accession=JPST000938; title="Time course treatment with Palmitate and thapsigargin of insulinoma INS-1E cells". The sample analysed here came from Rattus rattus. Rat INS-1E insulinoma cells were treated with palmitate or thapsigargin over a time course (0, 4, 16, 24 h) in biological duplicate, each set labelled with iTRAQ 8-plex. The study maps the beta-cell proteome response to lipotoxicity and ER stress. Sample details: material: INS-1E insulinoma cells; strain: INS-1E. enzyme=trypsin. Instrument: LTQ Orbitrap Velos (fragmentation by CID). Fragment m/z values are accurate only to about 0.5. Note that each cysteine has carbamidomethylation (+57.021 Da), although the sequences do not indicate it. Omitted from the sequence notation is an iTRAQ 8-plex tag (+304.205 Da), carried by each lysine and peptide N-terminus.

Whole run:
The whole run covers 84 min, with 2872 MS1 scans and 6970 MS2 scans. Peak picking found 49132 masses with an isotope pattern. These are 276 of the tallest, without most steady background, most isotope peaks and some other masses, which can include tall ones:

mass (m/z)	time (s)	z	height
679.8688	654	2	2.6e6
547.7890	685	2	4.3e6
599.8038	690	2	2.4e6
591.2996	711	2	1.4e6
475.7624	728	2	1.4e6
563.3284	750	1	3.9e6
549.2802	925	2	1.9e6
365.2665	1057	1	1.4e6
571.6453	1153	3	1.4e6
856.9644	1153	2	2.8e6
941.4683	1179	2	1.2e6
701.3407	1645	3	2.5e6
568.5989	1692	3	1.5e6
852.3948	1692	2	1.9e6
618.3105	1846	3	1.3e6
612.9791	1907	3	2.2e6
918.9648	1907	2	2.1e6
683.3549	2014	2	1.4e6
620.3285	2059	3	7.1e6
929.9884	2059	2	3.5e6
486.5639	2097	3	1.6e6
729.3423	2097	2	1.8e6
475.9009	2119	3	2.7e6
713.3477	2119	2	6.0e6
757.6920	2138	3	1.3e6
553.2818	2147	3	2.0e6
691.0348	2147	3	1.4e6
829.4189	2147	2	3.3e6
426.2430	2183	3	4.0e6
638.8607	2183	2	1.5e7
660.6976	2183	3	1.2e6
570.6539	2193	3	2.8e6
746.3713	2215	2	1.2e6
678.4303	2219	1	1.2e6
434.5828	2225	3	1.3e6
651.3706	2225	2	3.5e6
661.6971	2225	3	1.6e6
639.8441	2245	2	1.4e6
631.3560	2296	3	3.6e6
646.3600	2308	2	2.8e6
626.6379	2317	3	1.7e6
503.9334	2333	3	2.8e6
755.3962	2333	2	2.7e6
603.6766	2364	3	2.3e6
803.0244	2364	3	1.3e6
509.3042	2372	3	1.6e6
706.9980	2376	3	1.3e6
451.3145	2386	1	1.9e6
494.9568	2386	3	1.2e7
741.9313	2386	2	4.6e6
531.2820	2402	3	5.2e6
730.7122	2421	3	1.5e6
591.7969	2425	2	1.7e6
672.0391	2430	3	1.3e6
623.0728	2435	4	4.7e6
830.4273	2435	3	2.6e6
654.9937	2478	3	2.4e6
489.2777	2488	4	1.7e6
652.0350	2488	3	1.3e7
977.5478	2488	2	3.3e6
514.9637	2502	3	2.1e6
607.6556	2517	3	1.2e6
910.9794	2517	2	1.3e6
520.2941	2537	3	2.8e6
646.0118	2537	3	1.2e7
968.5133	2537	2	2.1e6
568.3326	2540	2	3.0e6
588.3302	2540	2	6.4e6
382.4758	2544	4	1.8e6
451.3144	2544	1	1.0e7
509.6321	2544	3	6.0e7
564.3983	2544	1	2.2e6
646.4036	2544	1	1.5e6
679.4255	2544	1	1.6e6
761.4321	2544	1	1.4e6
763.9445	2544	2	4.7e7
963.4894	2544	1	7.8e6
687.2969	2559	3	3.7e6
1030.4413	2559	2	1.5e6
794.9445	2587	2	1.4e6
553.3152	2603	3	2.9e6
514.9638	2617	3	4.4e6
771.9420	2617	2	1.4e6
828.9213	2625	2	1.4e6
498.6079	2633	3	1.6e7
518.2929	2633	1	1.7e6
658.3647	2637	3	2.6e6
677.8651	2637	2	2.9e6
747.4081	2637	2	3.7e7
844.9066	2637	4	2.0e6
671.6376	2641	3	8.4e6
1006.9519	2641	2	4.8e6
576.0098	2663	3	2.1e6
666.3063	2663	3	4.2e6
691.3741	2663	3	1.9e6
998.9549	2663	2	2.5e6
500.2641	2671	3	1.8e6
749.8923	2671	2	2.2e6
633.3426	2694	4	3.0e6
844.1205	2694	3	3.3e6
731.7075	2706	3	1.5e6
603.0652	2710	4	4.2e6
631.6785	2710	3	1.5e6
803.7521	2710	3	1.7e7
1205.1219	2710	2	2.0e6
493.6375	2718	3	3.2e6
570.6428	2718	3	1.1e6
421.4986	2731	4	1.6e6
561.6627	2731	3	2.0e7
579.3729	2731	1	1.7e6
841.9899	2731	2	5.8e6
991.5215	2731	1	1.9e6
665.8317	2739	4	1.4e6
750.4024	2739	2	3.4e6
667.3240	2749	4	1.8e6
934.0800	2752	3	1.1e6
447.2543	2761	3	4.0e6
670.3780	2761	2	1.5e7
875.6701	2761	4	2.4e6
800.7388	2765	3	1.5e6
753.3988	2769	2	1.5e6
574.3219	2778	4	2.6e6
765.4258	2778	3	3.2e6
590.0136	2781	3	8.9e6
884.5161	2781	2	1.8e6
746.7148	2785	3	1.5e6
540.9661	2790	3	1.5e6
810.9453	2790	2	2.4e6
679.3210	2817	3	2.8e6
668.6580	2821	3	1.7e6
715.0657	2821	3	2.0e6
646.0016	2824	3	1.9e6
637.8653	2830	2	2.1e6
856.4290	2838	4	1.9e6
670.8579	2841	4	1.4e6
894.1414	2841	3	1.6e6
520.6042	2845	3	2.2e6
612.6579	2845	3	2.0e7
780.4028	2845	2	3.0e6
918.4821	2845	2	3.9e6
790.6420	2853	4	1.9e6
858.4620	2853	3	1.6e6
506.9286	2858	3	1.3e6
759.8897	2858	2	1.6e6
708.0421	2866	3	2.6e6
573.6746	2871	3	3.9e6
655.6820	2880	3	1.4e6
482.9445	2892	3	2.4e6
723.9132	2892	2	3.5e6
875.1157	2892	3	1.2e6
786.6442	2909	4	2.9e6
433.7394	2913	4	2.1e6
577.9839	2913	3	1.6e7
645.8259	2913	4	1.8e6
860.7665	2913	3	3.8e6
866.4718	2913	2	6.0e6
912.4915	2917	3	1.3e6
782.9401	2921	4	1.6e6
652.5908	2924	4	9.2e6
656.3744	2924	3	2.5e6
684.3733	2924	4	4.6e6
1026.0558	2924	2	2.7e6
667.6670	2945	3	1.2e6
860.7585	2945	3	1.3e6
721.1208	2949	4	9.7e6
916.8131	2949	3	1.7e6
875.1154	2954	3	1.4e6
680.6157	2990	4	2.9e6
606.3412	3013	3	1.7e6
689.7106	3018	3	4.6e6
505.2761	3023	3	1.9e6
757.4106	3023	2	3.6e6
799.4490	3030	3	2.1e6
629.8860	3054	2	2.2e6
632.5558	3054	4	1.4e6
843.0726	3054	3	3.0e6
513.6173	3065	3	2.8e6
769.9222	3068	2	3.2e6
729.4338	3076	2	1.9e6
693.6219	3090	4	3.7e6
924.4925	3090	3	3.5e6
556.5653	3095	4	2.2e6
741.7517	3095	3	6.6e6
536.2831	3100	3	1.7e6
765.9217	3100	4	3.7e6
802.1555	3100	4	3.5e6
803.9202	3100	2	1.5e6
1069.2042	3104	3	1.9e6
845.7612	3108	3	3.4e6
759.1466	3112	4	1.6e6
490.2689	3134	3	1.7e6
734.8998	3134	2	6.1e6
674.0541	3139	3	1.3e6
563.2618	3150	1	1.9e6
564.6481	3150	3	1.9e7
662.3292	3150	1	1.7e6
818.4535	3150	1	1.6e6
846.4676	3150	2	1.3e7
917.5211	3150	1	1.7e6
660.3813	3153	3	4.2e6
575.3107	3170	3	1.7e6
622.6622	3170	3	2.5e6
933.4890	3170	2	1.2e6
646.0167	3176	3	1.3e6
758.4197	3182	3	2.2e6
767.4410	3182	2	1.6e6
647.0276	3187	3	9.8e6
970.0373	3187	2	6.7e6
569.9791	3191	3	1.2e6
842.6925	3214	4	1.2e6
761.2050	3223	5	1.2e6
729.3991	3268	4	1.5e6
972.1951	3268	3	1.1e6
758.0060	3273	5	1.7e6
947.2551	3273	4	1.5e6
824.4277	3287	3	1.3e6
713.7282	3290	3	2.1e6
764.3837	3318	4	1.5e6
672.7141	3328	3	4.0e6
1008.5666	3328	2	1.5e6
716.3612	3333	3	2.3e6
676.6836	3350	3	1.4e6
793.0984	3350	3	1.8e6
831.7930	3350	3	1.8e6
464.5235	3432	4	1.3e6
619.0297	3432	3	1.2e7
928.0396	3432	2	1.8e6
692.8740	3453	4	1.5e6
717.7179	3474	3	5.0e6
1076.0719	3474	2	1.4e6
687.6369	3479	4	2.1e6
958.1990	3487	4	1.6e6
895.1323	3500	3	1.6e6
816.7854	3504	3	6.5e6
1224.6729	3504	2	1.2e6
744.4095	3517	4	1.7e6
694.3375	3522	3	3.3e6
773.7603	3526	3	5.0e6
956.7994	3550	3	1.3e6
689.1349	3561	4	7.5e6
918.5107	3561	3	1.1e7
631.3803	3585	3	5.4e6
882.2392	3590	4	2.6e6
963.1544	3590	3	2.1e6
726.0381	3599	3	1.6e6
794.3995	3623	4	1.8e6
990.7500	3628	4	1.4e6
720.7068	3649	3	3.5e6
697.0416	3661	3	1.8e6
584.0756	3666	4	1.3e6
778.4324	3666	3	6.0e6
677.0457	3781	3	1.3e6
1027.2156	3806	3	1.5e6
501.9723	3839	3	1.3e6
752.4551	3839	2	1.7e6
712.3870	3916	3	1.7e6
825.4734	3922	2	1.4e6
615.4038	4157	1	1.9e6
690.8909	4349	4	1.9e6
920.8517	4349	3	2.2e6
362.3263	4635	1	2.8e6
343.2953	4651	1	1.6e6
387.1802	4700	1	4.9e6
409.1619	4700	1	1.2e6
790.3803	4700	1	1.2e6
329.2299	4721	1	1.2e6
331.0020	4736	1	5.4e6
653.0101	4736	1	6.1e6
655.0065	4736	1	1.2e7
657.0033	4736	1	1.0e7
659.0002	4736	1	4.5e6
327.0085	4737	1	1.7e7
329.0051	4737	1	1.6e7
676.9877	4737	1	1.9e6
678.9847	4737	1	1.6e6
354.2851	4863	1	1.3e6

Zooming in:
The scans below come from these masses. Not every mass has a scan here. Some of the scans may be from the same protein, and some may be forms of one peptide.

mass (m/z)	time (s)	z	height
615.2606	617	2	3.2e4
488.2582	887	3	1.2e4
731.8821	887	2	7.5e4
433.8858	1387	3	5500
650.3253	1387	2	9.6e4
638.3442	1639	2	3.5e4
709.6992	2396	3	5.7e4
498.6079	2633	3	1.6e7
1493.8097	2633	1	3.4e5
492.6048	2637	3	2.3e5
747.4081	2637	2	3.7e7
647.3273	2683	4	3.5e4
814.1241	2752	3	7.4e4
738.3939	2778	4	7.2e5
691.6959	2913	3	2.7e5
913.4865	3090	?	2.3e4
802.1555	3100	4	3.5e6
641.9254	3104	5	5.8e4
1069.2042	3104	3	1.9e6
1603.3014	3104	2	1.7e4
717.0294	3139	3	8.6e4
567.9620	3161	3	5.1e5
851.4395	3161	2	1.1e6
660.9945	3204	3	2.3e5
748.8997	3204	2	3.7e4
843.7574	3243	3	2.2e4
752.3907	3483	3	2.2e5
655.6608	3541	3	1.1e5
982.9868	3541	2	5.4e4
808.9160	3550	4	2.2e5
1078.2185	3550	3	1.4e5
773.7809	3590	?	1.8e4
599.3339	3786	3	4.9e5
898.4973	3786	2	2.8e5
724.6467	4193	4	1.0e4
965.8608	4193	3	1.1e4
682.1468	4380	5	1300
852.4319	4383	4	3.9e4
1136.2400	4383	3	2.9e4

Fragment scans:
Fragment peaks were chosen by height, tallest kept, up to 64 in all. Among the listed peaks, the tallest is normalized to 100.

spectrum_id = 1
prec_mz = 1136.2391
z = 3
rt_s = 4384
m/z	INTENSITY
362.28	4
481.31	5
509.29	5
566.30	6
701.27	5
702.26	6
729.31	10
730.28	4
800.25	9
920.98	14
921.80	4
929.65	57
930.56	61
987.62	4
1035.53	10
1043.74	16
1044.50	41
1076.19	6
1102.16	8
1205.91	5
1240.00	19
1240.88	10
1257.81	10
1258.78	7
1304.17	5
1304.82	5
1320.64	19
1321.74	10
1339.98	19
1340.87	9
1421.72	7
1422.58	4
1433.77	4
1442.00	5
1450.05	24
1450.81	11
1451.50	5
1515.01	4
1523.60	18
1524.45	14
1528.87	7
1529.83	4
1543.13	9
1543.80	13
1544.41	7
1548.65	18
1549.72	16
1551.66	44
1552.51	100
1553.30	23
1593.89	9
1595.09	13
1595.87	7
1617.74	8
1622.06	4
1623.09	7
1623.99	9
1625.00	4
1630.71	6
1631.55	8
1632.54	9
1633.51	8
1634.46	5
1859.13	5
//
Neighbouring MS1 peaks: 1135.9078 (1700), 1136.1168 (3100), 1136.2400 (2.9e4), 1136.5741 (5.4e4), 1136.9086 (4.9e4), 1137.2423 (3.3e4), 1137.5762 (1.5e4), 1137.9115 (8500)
Fragment annotation: 362.28 (b1) | 481.31 (a2) | 509.29 (b2) | 566.30 (b3) | 702.26 (y6) | 729.31 (b4) | 730.28 (b4 iso1) | 800.25 (b5) | 920.98 (y17-H2O 2+) | 929.65 (b6 or y17 2+) | 987.62 (y18 2+) | 1035.53 (y19-NH3 2+ or y19-H2O 2+) | 1044.50 (y19 2+) | 1240.00 (y22 2+) | 1304.17 (y23 2+) | 1320.64 (b9) | 1321.74 (b9 iso1) | 1339.98 (y24 2+) | 1433.77 (b10) | 1450.05 (y26 2+) | 1523.60 (y27 2+) | 1548.65 (b11) | 1549.72 (b11 iso1) | 1617.74 (b12-H2O) | 1859.13 (y17)
Putative peptide: GFGYAEFEDLDSLLSALSLNEESLGNRR, 90%
Source protein: Eukaryotic translation initiation factor 4B (Eif4b, Q5RKG9, Rattus norvegicus)

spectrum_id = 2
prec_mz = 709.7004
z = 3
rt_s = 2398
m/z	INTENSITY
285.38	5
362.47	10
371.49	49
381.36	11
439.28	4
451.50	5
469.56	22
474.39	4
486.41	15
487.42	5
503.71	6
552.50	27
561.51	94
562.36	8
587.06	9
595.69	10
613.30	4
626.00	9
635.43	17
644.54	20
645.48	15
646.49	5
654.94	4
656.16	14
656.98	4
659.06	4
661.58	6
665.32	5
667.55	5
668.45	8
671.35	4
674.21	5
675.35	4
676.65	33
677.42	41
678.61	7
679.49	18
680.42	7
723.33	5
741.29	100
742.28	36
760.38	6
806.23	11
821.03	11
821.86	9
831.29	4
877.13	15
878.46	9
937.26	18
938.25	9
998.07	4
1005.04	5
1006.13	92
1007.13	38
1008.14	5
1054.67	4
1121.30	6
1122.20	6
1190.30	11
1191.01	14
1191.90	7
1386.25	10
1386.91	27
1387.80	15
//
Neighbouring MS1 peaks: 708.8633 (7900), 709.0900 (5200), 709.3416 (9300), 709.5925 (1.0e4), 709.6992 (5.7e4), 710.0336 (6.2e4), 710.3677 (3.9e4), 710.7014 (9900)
Fragment annotation: 371.49 (y7 2+) | 469.56 (y9 2+) | 486.41 (y4) | 487.42 (y4 iso1) | 561.51 (y11 2+) | 595.69 (b8 2+) | 626.00 (y12 2+) | 635.43 (b9-H2O 2+) | 644.54 (b9 2+ or y6) | 661.58 (y13 2+) | 677.42 (b3) | 678.61 (b3 iso1) | 723.33 (y7-H2O) | 741.29 (y7) | 806.23 (b4) | 877.13 (b5) | 937.26 (y9) | 938.25 (y9 iso1) | 1006.13 (b6) | 1007.13 (b6 iso1) | 1190.30 (b8)
Putative peptide: ENEEAEPSPVPGTPTLR, 99%
Source protein: ATP-binding cassette subfamily C member 4 (Abcc4, F1M3J4, Rattus norvegicus)

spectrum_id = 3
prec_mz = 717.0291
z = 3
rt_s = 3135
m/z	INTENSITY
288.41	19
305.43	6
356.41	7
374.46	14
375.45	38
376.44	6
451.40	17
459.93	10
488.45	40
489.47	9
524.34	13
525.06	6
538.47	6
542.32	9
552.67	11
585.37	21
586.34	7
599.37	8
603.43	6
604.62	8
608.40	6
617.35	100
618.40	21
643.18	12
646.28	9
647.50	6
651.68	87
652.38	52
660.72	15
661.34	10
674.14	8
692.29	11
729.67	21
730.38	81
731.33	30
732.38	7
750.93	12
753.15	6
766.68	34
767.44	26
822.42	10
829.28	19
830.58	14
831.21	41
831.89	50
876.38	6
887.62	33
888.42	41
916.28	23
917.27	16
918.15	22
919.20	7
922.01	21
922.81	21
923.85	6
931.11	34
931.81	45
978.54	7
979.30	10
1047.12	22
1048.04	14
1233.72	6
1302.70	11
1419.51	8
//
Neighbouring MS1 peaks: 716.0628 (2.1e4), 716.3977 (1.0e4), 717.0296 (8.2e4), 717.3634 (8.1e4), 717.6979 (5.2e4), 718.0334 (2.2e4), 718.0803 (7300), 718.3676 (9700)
Fragment annotation: 375.45 (y3) | 376.44 (y3 iso1) | 459.93 (b5 2+) | 488.45 (y4) | 489.47 (y4 iso1) | 524.34 (b6 2+) | 552.67 (b7 2+) | 599.37 (y5-H2O) | 617.35 (y5) | 618.40 (y5 iso1) | 651.68 (b9-H2O 2+) | 660.72 (b9 2+) | 674.14 (b3-H2O) | 692.29 (b3) | 729.67 (y13 2+) | 730.38 (y6) | 731.33 (y6 iso1) | 766.68 (b11 2+) | 822.42 (b12-H2O 2+) | 829.28 (y7) | 831.21 (b12 2+) | 888.42 (b13 2+) | 916.28 (y8) | 917.27 (y8 iso1) | 918.15 (b5) | 919.20 (b5 iso1) | 931.81 (b14 2+) | 1233.72 (b8) | 1419.51 (b10)
Putative peptide: CP[Oxidation]NPEEGESVLELSLR, 70%; CPNP[Oxidation]EEGESVLELSLR, 5%
Localization is not certain.
Source protein: RCG40012, isoform CRA_a (Pgm2l1, A6I6M0, Rattus norvegicus), if the peptide is right

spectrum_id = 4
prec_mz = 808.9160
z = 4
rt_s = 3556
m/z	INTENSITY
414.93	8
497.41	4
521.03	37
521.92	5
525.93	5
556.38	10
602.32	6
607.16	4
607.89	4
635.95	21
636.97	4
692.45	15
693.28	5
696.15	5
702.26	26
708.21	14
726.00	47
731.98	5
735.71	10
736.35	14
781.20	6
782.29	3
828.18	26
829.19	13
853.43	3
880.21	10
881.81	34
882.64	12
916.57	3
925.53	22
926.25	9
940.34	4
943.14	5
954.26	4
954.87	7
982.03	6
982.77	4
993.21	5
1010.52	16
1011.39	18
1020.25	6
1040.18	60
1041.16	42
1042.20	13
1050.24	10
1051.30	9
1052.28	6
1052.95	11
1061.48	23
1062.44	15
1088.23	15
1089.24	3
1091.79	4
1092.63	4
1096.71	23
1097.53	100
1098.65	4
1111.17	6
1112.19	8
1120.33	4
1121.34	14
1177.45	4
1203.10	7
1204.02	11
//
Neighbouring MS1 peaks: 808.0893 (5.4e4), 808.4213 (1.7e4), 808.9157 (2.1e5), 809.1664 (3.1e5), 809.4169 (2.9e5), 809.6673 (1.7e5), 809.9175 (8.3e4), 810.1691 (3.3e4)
Fragment annotation: 521.03 (y10 2+) | 556.38 (y11 2+) | 602.32 (y6) | 635.95 (b9 2+) | 692.45 (b10 2+) | 731.98 (y14 2+) | 828.18 (y8) | 829.19 (y8 iso1) | 853.43 (y17 2+) | 881.81 (y18 2+) | 925.53 (y19 2+ or y9-H2O) | 982.03 (y20 2+) | 1010.52 (y21 2+) | 1011.39 (b17 2+) | 1040.18 (y10) | 1041.16 (y10 iso1) | 1061.48 (b18 2+) | 1088.23 (b19-H2O 2+) | 1097.53 (b19 2+) | 1203.10 (b21 2+)
Putative peptide: IYAEVLGYGLSGDAGHITAPDPEGEGALR, 99%
Source protein: 3-oxoacyl-[acyl-carrier-protein] synthase, mitochondrial (Oxsm, G3V6R7, Rattus norvegicus)

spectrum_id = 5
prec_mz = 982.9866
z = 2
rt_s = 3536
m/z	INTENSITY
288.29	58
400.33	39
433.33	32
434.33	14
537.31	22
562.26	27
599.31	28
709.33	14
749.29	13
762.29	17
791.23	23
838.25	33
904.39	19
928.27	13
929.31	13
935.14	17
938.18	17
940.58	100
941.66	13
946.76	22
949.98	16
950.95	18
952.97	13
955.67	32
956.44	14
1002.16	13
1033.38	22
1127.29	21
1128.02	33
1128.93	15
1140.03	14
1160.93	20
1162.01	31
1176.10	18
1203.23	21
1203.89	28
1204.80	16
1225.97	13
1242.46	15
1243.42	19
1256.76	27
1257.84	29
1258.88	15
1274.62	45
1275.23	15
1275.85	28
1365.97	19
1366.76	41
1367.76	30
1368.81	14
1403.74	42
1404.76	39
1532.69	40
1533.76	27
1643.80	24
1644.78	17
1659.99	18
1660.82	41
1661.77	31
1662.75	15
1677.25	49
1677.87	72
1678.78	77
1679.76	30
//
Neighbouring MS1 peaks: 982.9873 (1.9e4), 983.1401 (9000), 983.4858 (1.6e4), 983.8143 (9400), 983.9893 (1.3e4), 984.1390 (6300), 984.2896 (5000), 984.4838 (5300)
Fragment annotation: 288.29 (y2) | 433.33 (b1) | 562.26 (b2) | 599.31 (y5) | 709.33 (b3) | 762.29 (y6) | 838.25 (b4) | 1256.76 (y9) | 1366.76 (b7) | 1367.76 (b7 iso1) | 1403.74 (y10) | 1404.76 (y10 iso1) | 1532.69 (y11) | 1533.76 (y11 iso1) | 1660.82 (b10-NH3) | 1661.77 (b10-NH3 iso1) | 1677.87 (b10) | 1678.78 (b10 iso1)
Putative peptide: QEFEFW[Dioxidation]YPVDLR, 90%
Source protein: Leucine--tRNA ligase, cytoplasmic (Lars1, Q5PPJ6, Rattus norvegicus)

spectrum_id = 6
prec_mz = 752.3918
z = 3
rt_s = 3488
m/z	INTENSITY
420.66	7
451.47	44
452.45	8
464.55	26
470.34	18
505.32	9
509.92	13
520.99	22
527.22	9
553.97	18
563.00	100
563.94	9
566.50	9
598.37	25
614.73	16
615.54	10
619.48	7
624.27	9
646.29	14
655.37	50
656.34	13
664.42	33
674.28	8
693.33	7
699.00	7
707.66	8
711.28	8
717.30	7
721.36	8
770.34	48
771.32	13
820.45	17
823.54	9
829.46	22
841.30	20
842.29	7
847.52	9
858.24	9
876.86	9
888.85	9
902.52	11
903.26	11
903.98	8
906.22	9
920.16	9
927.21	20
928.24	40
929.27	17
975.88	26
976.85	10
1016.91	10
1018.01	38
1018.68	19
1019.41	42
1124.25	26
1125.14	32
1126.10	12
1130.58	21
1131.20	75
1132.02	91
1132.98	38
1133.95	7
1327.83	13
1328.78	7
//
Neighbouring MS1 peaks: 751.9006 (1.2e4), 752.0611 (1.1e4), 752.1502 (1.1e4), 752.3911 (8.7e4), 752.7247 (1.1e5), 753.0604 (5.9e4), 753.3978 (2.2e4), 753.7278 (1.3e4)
Fragment annotation: 451.47 (y1) | 452.45 (y1 iso1) | 563.00 (y8 2+) | 566.50 (b7 2+) | 598.37 (y2) | 614.73 (b8 2+) | 619.48 (y9 2+) | 624.27 (b3) | 655.37 (y3) | 656.34 (y3 iso1) | 664.42 (b9 2+) | 693.33 (b4-H2O) | 707.66 (b10 2+) | 711.28 (b4) | 770.34 (y4) | 771.32 (y4 iso1) | 820.45 (b13-H2O 2+) | 829.46 (b13 2+) | 841.30 (y5) | 842.29 (y5 iso1) | 858.24 (b5) | 903.26 (b14 2+) | 928.24 (y6) | 929.27 (y6 iso1)
Putative peptide: DGFSFCIPVSADGFK, 99%
Source protein: E3 SUMO-protein ligase RanBP2 (Ranbp2, A0A8I5YC36, Rattus norvegicus)

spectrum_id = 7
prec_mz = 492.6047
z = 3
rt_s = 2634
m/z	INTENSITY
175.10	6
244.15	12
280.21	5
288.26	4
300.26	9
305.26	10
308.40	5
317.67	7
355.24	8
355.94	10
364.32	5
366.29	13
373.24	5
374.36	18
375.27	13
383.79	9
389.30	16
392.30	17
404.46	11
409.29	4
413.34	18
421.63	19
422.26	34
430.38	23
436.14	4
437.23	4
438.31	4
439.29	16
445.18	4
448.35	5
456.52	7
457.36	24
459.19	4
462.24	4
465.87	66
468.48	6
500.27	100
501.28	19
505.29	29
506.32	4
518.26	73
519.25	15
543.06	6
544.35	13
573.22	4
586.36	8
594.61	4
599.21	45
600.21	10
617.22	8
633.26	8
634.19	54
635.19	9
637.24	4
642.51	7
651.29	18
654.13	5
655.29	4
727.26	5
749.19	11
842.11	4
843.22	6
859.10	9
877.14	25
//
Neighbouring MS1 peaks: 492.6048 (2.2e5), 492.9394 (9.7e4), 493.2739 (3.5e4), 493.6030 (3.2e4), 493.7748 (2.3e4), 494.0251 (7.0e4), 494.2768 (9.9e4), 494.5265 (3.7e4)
Fragment annotation: 175.10 (y1) | 288.26 (y2) | 300.26 (y5 2+) | 355.24 (y6-H2O 2+) | 389.30 (y3) | 392.30 (b1) | 421.63 (y7 2+) | 430.38 (b5-H2O 2+) | 439.29 (b5 2+) | 500.27 (y4) | 501.28 (y4 iso1) | 505.29 (b2) | 506.32 (b2 iso1) | 544.35 (b7 2+) | 599.21 (y5) | 600.21 (y5 iso1) | 634.19 (b3) | 635.19 (b3 iso1) | 651.29 (b9 2+) | 727.26 (y6) | 749.19 (b4)
Putative peptide: SLEDQVE[Dehydrated]TLR, 40%; SLED[Dehydrated]QVETLR, 30%
Localization is not certain.
Source protein: Glucosidase 2 subunit beta (Prkcsh, F7EM53, Rattus norvegicus), if the peptide is right

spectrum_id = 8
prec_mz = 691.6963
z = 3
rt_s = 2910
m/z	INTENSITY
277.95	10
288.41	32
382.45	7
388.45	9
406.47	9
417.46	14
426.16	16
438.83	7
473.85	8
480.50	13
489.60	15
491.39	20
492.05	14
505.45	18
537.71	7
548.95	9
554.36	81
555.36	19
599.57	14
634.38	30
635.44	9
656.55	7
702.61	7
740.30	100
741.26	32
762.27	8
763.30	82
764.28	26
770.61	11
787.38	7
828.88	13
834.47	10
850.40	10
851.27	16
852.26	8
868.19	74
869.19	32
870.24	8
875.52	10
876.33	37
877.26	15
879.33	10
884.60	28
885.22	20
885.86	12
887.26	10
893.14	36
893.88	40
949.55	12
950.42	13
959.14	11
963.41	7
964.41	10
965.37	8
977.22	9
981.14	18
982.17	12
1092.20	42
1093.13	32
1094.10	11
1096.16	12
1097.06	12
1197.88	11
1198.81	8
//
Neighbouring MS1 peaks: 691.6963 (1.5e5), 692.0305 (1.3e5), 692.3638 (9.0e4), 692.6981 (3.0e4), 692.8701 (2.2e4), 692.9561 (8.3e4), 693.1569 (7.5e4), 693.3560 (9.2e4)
Fragment annotation: 288.41 (y2) | 438.83 (b5 2+) | 491.39 (y8 2+) | 537.71 (b7-H2O 2+) | 548.95 (y9 2+) | 554.36 (y4) | 555.36 (y4 iso1) | 599.57 (y10 2+) | 634.38 (b3) | 635.44 (b3 iso1) | 702.61 (b10 2+) | 740.30 (y6) | 741.26 (y6 iso1) | 763.30 (b4) | 764.28 (b4 iso1) | 828.88 (b12 2+) | 834.47 (y14 2+) | 868.19 (y7) | 869.19 (y7 iso1) | 876.33 (b5) | 877.26 (b5 iso1) | 884.60 (b13-H2O 2+) | 893.88 (b13 2+) | 950.42 (b14 2+) | 963.41 (y8-H2O)
Putative peptide: TVEELTDLQADHELR, 99%
Source protein: Cilia- and flagella-associated protein 418 (Cfap418, Q6AY71, Rattus norvegicus)

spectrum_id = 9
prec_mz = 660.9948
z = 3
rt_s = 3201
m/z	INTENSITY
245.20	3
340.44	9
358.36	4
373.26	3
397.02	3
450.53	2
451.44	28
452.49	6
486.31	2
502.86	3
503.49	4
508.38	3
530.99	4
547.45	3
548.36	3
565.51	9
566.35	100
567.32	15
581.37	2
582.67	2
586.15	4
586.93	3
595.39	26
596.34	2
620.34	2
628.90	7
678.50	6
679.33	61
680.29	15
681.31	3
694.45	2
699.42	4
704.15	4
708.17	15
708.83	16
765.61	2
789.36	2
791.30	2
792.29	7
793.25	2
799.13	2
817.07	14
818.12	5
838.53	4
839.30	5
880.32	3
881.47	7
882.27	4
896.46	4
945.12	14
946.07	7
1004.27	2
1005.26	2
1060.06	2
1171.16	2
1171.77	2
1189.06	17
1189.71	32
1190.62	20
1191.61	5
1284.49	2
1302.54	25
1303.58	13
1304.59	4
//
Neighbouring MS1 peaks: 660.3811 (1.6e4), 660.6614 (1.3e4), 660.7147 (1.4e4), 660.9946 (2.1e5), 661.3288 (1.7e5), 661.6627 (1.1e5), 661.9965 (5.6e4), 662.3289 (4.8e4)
Fragment annotation: 451.44 (y3) | 452.49 (y3 iso1) | 547.45 (b2-H2O) | 565.51 (b2) | 566.35 (y4) | 567.32 (y4 iso1) | 708.83 (b10 2+)
Putative peptide: EMEPLVGQVQDWM[Oxidation]V, 20%; EMEPLVGQVQDW[Oxidation]MV, 5%
Localization is not certain.
Source protein: Bcl2-like 2 (Bcl2l2, A0ABK0KYJ0, Rattus norvegicus), if the peptide is right

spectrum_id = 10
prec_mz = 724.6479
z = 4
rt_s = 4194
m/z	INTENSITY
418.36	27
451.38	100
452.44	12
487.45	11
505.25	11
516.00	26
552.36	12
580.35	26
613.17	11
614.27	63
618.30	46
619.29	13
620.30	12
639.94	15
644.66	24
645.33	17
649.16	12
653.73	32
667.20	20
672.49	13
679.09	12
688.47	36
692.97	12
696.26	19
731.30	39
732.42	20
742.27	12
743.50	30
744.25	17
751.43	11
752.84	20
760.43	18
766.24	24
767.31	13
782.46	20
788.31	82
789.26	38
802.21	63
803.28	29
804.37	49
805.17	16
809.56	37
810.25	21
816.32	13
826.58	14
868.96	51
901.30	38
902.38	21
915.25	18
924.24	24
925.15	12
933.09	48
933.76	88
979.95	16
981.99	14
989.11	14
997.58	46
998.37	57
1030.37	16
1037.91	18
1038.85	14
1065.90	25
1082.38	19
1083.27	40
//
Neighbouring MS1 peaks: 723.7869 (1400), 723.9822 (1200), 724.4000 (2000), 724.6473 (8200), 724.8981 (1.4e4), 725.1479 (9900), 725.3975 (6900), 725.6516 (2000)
Fragment annotation: 418.36 (b1) | 451.38 (y1) | 452.44 (y1 iso1) | 505.25 (b2) | 614.27 (y2) | 618.30 (b3) | 619.29 (b3 iso1) | 639.94 (y8 2+) | 688.47 (b10 2+) | 731.30 (b4) | 732.42 (b4 iso1) | 752.84 (b11 2+) | 788.31 (b5) | 789.26 (b5 iso1) | 802.21 (y4) | 803.28 (y4 iso1) | 804.37 (y11 2+) | 809.56 (b12 2+) | 868.96 (y12 2+) | 901.30 (b6) | 902.38 (b6 iso1) | 915.25 (y5) | 933.76 (y13 2+) | 998.37 (y14 2+) | 1030.37 (b7) | 1083.27 (y16 2+)
Putative peptide: ISLLGLEEESEIFESISTYK, 99%
Source protein: Sulfate transporter (Slc26a2, O70531, Rattus norvegicus)

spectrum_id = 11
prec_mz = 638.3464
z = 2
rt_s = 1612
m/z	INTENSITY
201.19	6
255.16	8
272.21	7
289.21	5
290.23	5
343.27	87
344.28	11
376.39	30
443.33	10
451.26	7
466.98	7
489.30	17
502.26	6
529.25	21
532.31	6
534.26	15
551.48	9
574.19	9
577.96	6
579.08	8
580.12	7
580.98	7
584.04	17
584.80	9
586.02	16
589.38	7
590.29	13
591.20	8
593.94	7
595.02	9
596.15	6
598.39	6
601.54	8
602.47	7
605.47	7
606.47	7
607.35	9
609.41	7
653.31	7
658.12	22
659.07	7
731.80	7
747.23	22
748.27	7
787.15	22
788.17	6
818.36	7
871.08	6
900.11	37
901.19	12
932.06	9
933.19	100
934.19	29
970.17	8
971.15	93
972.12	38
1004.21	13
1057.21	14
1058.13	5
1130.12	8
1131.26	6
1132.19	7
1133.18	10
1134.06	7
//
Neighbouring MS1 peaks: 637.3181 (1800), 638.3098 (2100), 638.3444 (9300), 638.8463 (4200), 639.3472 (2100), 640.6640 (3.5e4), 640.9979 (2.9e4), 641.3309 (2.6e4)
Fragment annotation: 343.27 (y3) | 376.39 (b1) | 489.30 (b2) | 529.25 (y5) | 590.29 (a3) | 658.12 (y6) | 659.07 (y6 iso1) | 747.23 (b4) | 748.27 (b4 iso1) | 787.15 (y7) | 788.17 (y7 iso1) | 818.36 (b5) | 900.11 (y8) | 901.19 (y8 iso1) | 933.19 (b6) | 934.19 (b6 iso1) | 1004.21 (b7)
Putative peptide: ALEEADAPR, 99%
Source protein: Cadherin-related neuronal receptor 6 (Pcdha6, Q767I6, Rattus norvegicus)

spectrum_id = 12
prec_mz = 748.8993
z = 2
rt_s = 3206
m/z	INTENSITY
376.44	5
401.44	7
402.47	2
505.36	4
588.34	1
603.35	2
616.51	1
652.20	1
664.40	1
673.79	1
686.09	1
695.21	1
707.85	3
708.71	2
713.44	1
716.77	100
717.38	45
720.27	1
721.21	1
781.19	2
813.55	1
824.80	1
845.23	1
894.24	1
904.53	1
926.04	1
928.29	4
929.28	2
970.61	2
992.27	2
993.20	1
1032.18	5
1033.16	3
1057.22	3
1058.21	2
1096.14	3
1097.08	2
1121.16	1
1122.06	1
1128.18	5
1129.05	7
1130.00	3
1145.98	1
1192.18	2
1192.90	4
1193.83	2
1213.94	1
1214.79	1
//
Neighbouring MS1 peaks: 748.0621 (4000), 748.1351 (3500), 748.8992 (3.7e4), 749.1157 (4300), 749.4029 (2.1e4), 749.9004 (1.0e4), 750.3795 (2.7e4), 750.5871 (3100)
Fragment annotation: 376.44 (b1) | 401.44 (y3) | 402.47 (y3 iso1) | 505.36 (b2) | 716.77 (y6)
Putative peptide: AEM[Oxidation]ELSDLIR, 98%
Source protein: Polycystin-2 (Pkd2, A6K5R6, Rattus norvegicus)

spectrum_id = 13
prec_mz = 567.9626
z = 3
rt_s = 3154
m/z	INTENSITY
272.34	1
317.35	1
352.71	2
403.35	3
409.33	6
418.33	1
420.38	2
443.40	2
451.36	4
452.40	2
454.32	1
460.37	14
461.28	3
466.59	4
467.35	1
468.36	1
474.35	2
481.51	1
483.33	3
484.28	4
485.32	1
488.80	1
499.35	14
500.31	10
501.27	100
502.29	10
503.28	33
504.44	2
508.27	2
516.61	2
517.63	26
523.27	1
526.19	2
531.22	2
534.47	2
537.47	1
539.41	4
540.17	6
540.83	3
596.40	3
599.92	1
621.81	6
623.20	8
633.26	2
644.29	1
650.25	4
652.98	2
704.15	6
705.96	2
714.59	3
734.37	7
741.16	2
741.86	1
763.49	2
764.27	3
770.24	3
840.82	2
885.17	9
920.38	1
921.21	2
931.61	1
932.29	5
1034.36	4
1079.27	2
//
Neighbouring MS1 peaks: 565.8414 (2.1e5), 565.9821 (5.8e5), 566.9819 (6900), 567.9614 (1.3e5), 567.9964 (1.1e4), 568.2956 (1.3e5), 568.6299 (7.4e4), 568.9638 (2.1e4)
Fragment annotation: 460.37 (y4) | 461.28 (y4 iso1) | 466.59 (b6 2+) | 499.35 (y8 2+) | 540.17 (b7 2+) | 621.81 (b8 2+) | 623.20 (y5) | 633.26 (b3) | 650.25 (b9 2+) | 704.15 (b4) | 714.59 (b10 2+) | 764.27 (b11 2+) | 770.24 (y6) | 885.17 (y7) | 932.29 (b6) | 1079.27 (b7)
Putative peptide: AQEALDFYGEVR, 99%
Source protein: Phosphatidylinositol 3,4,5-trisphosphate 3-phosphatase and dual-specificity protein phosphatase PTEN (Pten, O54857, Rattus norvegicus)

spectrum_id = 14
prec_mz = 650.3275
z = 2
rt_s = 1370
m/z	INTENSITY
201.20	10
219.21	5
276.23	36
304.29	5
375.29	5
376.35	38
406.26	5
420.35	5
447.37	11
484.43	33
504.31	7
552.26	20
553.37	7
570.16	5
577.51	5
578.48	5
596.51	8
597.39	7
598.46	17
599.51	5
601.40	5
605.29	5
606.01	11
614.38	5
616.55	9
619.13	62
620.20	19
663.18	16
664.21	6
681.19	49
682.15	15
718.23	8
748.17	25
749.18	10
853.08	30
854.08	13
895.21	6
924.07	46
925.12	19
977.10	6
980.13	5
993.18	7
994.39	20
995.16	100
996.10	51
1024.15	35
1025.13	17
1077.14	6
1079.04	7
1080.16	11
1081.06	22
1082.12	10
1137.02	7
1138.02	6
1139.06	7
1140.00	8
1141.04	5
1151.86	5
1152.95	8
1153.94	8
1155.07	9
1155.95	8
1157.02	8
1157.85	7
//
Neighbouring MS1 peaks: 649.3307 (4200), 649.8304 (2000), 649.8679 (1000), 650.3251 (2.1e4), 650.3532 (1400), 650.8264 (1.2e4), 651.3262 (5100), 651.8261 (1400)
Fragment annotation: 276.23 (y2) | 376.35 (b1) | 447.37 (b2) | 504.31 (b3) | 552.26 (y4) | 553.37 (y4 iso1) | 619.13 (b4) | 620.20 (b4 iso1) | 663.18 (y5-H2O) | 681.19 (y5) | 682.15 (y5 iso1) | 748.17 (b5) | 749.18 (b5 iso1) | 853.08 (y7) | 854.08 (y7 iso1) | 895.21 (b6) | 924.07 (y8) | 925.12 (y8 iso1) | 1024.15 (b7) | 1025.13 (b7 iso1)
Putative peptide: AAGDEFETR, 99%
Source protein: Bcl2-like 2 (Bcl2l2, A0ABK0KYJ0, Rattus norvegicus)

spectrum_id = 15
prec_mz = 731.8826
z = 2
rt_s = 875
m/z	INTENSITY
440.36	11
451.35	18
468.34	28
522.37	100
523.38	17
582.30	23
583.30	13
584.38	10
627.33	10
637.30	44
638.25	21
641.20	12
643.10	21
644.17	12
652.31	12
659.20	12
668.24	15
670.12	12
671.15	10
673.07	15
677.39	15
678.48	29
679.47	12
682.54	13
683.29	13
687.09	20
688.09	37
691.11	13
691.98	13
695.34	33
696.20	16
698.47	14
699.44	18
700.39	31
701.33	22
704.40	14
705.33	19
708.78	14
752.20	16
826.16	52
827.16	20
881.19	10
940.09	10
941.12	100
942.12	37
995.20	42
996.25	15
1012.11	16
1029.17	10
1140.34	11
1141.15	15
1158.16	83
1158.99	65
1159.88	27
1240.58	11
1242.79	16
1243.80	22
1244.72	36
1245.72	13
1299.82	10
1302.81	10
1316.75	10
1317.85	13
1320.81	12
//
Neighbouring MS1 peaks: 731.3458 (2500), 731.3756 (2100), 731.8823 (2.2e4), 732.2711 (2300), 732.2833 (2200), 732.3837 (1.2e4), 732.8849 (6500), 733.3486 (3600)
Fragment annotation: 440.36 (a1) | 451.35 (y1) | 468.34 (b1) | 522.37 (y2) | 523.38 (y2 iso1) | 582.30 (b2) | 637.30 (y3) | 638.25 (y3 iso1) | 683.29 (a3) | 752.20 (y4) | 826.16 (b4) | 827.16 (b4 iso1) | 995.20 (y6) | 996.25 (y6 iso1)
Putative peptide: YNEDDAK, 99%
Source protein: RBR-type E3 ubiquitin transferase (Arih1, A0A8I5ZSJ6, Rattus norvegicus)

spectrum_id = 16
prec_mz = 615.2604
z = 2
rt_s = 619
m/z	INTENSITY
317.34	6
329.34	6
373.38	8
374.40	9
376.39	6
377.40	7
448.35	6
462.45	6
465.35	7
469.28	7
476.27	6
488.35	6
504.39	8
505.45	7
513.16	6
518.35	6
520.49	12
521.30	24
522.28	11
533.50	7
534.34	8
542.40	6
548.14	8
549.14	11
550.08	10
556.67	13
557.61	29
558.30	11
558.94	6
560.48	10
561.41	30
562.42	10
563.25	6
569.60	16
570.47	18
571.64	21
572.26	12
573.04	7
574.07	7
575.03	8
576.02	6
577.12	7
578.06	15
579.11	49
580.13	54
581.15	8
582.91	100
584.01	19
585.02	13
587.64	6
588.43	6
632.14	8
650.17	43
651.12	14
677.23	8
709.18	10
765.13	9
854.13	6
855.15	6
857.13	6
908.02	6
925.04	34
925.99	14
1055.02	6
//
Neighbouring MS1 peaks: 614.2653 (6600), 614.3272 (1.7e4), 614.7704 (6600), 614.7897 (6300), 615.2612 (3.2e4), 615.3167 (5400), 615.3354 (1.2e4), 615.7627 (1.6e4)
Fragment annotation: 580.13 (b2) | 581.15 (b2 iso1) | 632.14 (y5-H2O) | 650.17 (y5) | 651.12 (y5 iso1) | 709.18 (b3) | 765.13 (y6)
Putative peptide: CDECGER, 98%
Source protein: Zinc finger protein 22 (Znf22, Q9ERU2, Rattus norvegicus)

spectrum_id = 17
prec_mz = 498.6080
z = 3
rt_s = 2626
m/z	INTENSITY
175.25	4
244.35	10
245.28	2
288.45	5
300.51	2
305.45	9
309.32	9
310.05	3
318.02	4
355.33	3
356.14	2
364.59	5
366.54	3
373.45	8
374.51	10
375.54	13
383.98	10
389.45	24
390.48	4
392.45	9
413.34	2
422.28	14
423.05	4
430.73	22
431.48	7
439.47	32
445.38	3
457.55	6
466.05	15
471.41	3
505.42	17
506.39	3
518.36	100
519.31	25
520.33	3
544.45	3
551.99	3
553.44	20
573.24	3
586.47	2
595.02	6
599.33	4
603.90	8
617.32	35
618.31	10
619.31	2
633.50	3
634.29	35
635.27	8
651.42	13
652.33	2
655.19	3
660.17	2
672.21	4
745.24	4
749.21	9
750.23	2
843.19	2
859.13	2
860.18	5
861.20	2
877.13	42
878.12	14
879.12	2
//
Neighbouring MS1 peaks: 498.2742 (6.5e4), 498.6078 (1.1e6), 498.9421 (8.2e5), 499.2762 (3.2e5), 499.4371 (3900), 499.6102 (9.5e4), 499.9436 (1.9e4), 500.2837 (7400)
Fragment annotation: 175.25 (y1) | 309.32 (y5 2+) | 373.45 (y6 2+) | 389.45 (y3) | 390.48 (y3 iso1) | 392.45 (b1) | 439.47 (b5 2+) | 505.42 (b2) | 506.39 (b2 iso1) | 518.36 (y4) | 519.31 (y4 iso1) | 551.99 (y9 2+) | 553.44 (b7 2+) | 603.90 (b8 2+) | 617.32 (y5) | 618.31 (y5 iso1) | 634.29 (b3) | 635.27 (b3 iso1) | 651.42 (b9-H2O 2+) | 749.21 (b4) | 750.23 (b4 iso1)
Putative peptide: SLEDQVETLR, 99%
Source protein: Glucosidase 2 subunit beta (Prkcsh, F7EM53, Rattus norvegicus)

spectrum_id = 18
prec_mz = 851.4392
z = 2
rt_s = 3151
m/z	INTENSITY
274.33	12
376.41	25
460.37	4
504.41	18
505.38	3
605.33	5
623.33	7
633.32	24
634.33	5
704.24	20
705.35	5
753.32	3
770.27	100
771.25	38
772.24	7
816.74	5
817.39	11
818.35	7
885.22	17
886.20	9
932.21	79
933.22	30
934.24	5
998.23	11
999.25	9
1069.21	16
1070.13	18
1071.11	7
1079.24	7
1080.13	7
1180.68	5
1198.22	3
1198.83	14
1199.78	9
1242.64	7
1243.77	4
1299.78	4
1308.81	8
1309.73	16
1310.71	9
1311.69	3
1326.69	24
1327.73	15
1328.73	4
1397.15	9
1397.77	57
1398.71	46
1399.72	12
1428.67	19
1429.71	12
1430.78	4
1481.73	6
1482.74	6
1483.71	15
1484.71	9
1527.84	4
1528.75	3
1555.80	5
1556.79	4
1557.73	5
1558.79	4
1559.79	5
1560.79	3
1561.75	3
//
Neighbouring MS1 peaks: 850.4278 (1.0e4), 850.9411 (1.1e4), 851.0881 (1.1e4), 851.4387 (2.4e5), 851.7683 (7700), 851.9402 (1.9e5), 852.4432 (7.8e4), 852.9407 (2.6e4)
Same neutral mass as scan 13, in a different charge state and at about the same time. The peaks in common include scan 13's b3, b4, b6, y4, y5, y6 and y7.
Fragment annotation: 274.33 (y2) | 376.41 (b1) | 460.37 (y4) | 504.41 (b2) | 505.38 (b2 iso1) | 623.33 (y5) | 633.32 (b3) | 634.33 (b3 iso1) | 704.24 (b4) | 705.35 (b4 iso1) | 753.32 (y6-NH3) | 770.27 (y6) | 771.25 (y6 iso1) | 817.39 (b5) | 818.35 (b5 iso1) | 885.22 (y7) | 886.20 (y7 iso1) | 932.21 (b6) | 933.22 (b6 iso1) | 998.23 (y8) | 999.25 (y8 iso1) | 1069.21 (y9) | 1180.68 (y10-H2O) | 1242.64 (b8) | 1243.77 (b8 iso1) | 1299.78 (b9) | 1326.69 (y11) | 1327.73 (y11 iso1) | 1428.67 (b10) | 1429.71 (b10 iso1) | 1527.84 (b11) | 1528.75 (b11 iso1)
Putative peptide: AQEALDFYGEVR, 99%
Source protein: Phosphatidylinositol 3,4,5-trisphosphate 3-phosphatase and dual-specificity protein phosphatase PTEN (Pten, O54857, Rattus norvegicus)

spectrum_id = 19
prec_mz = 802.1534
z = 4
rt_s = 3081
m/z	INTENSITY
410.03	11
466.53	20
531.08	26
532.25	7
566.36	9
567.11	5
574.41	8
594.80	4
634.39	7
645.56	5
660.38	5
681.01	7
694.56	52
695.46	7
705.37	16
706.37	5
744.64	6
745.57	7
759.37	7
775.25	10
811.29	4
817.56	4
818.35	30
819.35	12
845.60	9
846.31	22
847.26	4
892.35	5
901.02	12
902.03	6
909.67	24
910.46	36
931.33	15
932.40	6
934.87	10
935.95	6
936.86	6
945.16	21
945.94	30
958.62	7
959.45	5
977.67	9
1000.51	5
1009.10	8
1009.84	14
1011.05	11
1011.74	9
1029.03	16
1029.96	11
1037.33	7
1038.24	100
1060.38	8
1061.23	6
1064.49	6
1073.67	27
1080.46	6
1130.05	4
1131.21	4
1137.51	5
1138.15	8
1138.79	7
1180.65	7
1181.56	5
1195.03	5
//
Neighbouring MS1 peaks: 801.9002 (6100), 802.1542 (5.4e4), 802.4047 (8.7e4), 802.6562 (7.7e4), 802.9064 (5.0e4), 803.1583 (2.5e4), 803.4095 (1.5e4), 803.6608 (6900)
Fragment annotation: 566.36 (b8 2+) | 634.39 (b3) | 660.38 (y5) | 694.56 (b11 2+) | 705.37 (b4) | 706.37 (b4 iso1) | 775.25 (y6) | 818.35 (b5) | 819.35 (b5 iso1) | 845.60 (y15 2+) | 846.31 (y7) | 847.26 (y7 iso1) | 901.02 (y16-H2O 2+ or y25 3+) | 909.67 (y16 2+) | 931.33 (b6) | 932.40 (b6 iso1) | 945.16 (y17 2+) | 1009.84 (y18 2+) | 1029.03 (y19-H2O 2+) | 1038.24 (y19 2+) | 1060.38 (b7) | 1061.23 (b7 iso1) | 1073.67 (y20 2+) | 1080.46 (b18 2+) | 1138.15 (y21 2+) | 1180.65 (b20 2+)
Putative peptide: SIEALLEAGQAQDSQASRAEADQQQTR, 99%
Source protein: Ribosome-binding protein 1 (Rrbp1, F1M853, Rattus norvegicus)

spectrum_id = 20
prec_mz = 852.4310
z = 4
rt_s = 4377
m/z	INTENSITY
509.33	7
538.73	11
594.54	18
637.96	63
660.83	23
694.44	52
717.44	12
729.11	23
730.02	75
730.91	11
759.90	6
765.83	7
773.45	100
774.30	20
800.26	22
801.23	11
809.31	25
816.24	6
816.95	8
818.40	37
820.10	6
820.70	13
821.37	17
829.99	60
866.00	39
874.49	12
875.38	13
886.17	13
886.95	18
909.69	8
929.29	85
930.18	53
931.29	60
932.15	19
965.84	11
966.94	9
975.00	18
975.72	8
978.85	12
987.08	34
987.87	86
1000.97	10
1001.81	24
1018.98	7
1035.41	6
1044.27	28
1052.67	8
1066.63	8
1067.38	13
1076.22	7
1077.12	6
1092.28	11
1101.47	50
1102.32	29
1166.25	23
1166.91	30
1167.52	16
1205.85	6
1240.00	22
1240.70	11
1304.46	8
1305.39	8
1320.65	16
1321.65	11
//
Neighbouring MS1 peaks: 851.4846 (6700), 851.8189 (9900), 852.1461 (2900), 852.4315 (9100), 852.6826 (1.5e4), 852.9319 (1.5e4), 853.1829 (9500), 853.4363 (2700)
Same neutral mass as scan 1, in a different charge state and at about the same time. The peaks in common include that scan's b2, b4, b5, b9, y18 2+, y19 2+, y22 2+ and y23 2+.
Fragment annotation: 509.33 (b2) | 637.96 (y11 2+) | 694.44 (y12 2+) | 729.11 (b4) | 730.02 (y13 2+) | 773.45 (y14 2+) | 800.26 (b5) | 801.23 (b5 iso1) | 818.40 (b12 2+) | 829.99 (y15 2+) | 929.29 (b6) | 930.18 (b6 iso1) | 931.29 (b14 2+) | 965.84 (b15-H2O 2+) | 975.00 (b15 2+) | 987.87 (y18 2+) | 1044.27 (y19 2+) | 1067.38 (b17 2+) | 1076.22 (b7) | 1101.47 (y20 2+) | 1166.25 (y21 2+) | 1166.91 (b19 2+) | 1240.00 (y22 2+) | 1304.46 (y23 2+) | 1320.65 (b9) | 1321.65 (b9 iso1)
Putative peptide: GFGYAEFEDLDSLLSALSLNEESLGNRR, 99%
Source protein: Eukaryotic translation initiation factor 4B (Eif4b, Q5RKG9, Rattus norvegicus)

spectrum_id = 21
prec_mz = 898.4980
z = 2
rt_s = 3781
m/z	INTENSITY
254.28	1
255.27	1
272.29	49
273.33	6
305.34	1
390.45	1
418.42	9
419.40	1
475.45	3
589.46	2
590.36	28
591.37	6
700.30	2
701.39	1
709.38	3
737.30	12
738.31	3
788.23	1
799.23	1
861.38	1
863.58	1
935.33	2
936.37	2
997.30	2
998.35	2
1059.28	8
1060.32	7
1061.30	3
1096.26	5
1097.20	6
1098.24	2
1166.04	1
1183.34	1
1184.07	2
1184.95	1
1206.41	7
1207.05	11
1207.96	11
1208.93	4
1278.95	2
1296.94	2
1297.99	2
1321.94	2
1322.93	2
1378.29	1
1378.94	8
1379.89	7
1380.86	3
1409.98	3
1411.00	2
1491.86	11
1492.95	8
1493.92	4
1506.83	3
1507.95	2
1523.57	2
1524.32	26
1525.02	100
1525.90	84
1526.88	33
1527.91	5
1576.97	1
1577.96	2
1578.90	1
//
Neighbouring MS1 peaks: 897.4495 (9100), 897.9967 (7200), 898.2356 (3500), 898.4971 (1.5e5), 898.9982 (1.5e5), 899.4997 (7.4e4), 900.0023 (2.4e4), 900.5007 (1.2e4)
Fragment annotation: 272.29 (y2) | 418.42 (b1) | 419.40 (b1 iso1) | 475.45 (b2) | 590.36 (b3) | 591.37 (b3 iso1) | 700.30 (y6) | 701.39 (y6 iso1) | 709.38 (a4) | 737.30 (b4) | 738.31 (b4 iso1) | 1207.05 (y10) | 1296.94 (b9) | 1297.99 (b9 iso1) | 1378.94 (y12) | 1379.89 (y12 iso1) | 1409.98 (b10) | 1411.00 (b10 iso1) | 1506.83 (b11-H2O) | 1507.95 (b11-H2O iso1) | 1525.02 (b11) | 1525.90 (b11 iso1)
Putative peptide: LGDFPYVSILDPR, 99%
Source protein: UBX domain-containing protein 7 (Ubxn7, A6IRS3, Rattus norvegicus)

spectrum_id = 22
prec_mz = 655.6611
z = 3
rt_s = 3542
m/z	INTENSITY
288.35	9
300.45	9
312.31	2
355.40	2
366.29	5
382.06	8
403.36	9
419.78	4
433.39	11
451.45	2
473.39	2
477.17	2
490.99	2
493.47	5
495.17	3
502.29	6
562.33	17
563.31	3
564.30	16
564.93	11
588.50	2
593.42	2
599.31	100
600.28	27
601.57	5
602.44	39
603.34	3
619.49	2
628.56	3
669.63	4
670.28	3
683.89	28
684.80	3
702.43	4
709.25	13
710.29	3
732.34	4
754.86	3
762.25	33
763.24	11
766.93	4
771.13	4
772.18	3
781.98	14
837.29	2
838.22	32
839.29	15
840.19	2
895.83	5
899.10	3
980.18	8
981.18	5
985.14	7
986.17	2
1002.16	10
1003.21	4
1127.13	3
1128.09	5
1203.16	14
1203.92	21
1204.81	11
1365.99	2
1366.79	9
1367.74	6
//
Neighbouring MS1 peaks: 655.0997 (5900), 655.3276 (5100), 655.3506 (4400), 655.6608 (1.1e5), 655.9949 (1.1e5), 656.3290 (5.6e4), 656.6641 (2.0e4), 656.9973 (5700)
Same neutral mass as scan 5, in a different charge state and at about the same time. Shared peaks include scan 5's b1, b2, b3, b4, b7, y2, y5 and y6.
Fragment annotation: 288.35 (y2) | 300.45 (y5 2+) | 382.06 (y6 2+) | 403.36 (y3) | 433.39 (b1) | 490.99 (y7 2+) | 502.29 (y4) | 562.33 (b2) | 563.31 (b2 iso1) | 564.30 (y8 2+) | 593.42 (b6-H2O 2+) | 599.31 (y5) | 600.28 (y5 iso1) | 602.44 (b6 2+) | 683.89 (b7 2+) | 702.43 (y10 2+) | 709.25 (b3) | 710.29 (b3 iso1) | 732.34 (b8 2+) | 762.25 (y6) | 763.24 (y6 iso1) | 766.93 (y11 2+) | 781.98 (b9 2+) | 838.22 (b4) | 839.29 (b4 iso1) | 895.83 (b11 2+) | 1366.79 (b7) | 1367.74 (b7 iso1)
Putative peptide: QEFEFW[Dioxidation]YPVDLR, 90%
Source protein: Leucine--tRNA ligase, cytoplasmic (Lars1, Q5PPJ6, Rattus norvegicus)

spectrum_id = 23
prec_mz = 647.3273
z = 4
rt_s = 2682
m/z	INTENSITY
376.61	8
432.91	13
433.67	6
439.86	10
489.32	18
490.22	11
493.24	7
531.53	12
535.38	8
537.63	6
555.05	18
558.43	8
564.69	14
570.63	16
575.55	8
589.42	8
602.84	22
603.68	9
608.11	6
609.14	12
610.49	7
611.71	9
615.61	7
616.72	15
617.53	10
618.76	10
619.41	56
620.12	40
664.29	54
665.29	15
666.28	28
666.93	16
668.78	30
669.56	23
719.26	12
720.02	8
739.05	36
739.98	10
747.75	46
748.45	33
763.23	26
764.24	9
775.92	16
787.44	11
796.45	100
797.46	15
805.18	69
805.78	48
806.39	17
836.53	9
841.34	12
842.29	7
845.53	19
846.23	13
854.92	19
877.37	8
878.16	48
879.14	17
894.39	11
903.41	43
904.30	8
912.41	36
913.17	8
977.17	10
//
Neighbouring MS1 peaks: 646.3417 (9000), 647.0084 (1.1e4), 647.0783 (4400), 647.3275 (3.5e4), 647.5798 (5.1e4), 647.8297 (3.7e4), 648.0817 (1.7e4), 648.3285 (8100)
Fragment annotation: 432.91 (y5 2+) | 619.41 (y8 2+) | 664.29 (b3) | 665.29 (b3 iso1) | 668.78 (y9 2+) | 719.26 (y10 2+) | 747.75 (y11 2+) | 763.23 (b4) | 764.24 (b4 iso1) | 805.18 (y12 2+) | 854.92 (y13 2+) | 878.16 (b5) | 879.14 (b5 iso1) | 912.41 (y14 2+)
Putative peptide: DDEVDVDGTVEEDLGKSR, 99%
Source protein: Endoplasmin (Hsp90b1, Q66HD0, Rattus norvegicus)

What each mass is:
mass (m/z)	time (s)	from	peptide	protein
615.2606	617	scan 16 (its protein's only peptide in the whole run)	CDECGER	Znf22 (rests on one peptide)
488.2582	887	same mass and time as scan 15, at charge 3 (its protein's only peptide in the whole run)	YNEDDAK	Arih1 (rests on one peptide)
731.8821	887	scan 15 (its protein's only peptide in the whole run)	YNEDDAK	Arih1 (rests on one peptide)
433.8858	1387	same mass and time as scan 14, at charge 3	AAGDEFETR	Bcl2l2
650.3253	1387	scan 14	AAGDEFETR	Bcl2l2
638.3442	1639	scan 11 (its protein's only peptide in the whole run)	ALEEADAPR	Pcdha6 (rests on one peptide)
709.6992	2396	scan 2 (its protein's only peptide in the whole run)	ENEEAEPSPVPGTPTLR	Abcc4 (rests on one peptide)
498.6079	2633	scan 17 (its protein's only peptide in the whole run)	SLEDQVETLR	Prkcsh (rests on one peptide)
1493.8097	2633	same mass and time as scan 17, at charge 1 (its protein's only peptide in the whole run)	SLEDQVETLR	Prkcsh (rests on one peptide)
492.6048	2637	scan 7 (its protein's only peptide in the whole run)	SLEDQVE[Dehydrated]TLR (only a guess)	Prkcsh, if the peptide is right (rests on one peptide)
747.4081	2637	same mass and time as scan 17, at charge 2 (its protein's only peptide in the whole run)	SLEDQVETLR	Prkcsh (rests on one peptide)
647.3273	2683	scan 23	DDEVDVDGTVEEDLGKSR	Hsp90b1
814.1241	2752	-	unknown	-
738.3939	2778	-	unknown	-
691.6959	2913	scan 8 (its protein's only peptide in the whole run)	TVEELTDLQADHELR	Cfap418 (rests on one peptide)
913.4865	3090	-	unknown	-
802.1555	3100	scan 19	SIEALLEAGQAQDSQASRAEADQQQTR	Rrbp1
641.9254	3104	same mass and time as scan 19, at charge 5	SIEALLEAGQAQDSQASRAEADQQQTR	Rrbp1
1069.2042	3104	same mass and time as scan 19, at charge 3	SIEALLEAGQAQDSQASRAEADQQQTR	Rrbp1
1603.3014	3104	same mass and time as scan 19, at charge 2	SIEALLEAGQAQDSQASRAEADQQQTR	Rrbp1
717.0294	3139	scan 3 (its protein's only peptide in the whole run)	CP[Oxidation]NPEEGESVLELSLR (uncertain)	Pgm2l1, if the peptide is right (rests on one peptide)
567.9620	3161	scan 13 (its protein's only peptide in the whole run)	AQEALDFYGEVR	Pten (rests on one peptide)
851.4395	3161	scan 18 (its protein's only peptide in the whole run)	AQEALDFYGEVR	Pten (rests on one peptide)
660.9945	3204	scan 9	EMEPLVGQVQDWM[Oxidation]V (only a guess)	Bcl2l2, if the peptide is right
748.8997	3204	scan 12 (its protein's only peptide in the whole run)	AEM[Oxidation]ELSDLIR	Pkd2 (rests on one peptide)
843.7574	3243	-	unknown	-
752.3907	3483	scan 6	DGFSFCIPVSADGFK	Ranbp2
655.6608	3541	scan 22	QEFEFW[Dioxidation]YPVDLR	Lars1
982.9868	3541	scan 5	QEFEFW[Dioxidation]YPVDLR	Lars1
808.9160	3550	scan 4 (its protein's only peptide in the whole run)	IYAEVLGYGLSGDAGHITAPDPEGEGALR	Oxsm (rests on one peptide)
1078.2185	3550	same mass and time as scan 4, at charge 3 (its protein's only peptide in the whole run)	IYAEVLGYGLSGDAGHITAPDPEGEGALR	Oxsm (rests on one peptide)
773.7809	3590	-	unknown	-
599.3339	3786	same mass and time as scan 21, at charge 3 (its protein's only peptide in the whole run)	LGDFPYVSILDPR	Ubxn7 (rests on one peptide)
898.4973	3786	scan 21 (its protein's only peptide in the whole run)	LGDFPYVSILDPR	Ubxn7 (rests on one peptide)
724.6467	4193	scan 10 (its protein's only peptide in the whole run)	ISLLGLEEESEIFESISTYK	Slc26a2 (rests on one peptide)
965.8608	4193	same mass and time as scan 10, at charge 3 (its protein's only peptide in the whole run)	ISLLGLEEESEIFESISTYK	Slc26a2 (rests on one peptide)
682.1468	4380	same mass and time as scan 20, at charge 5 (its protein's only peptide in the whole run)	GFGYAEFEDLDSLLSALSLNEESLGNRR	Eif4b (rests on one peptide)
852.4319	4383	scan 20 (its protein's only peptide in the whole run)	GFGYAEFEDLDSLLSALSLNEESLGNRR	Eif4b (rests on one peptide)
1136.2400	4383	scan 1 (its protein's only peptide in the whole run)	GFGYAEFEDLDSLLSALSLNEESLGNRR	Eif4b (rests on one peptide)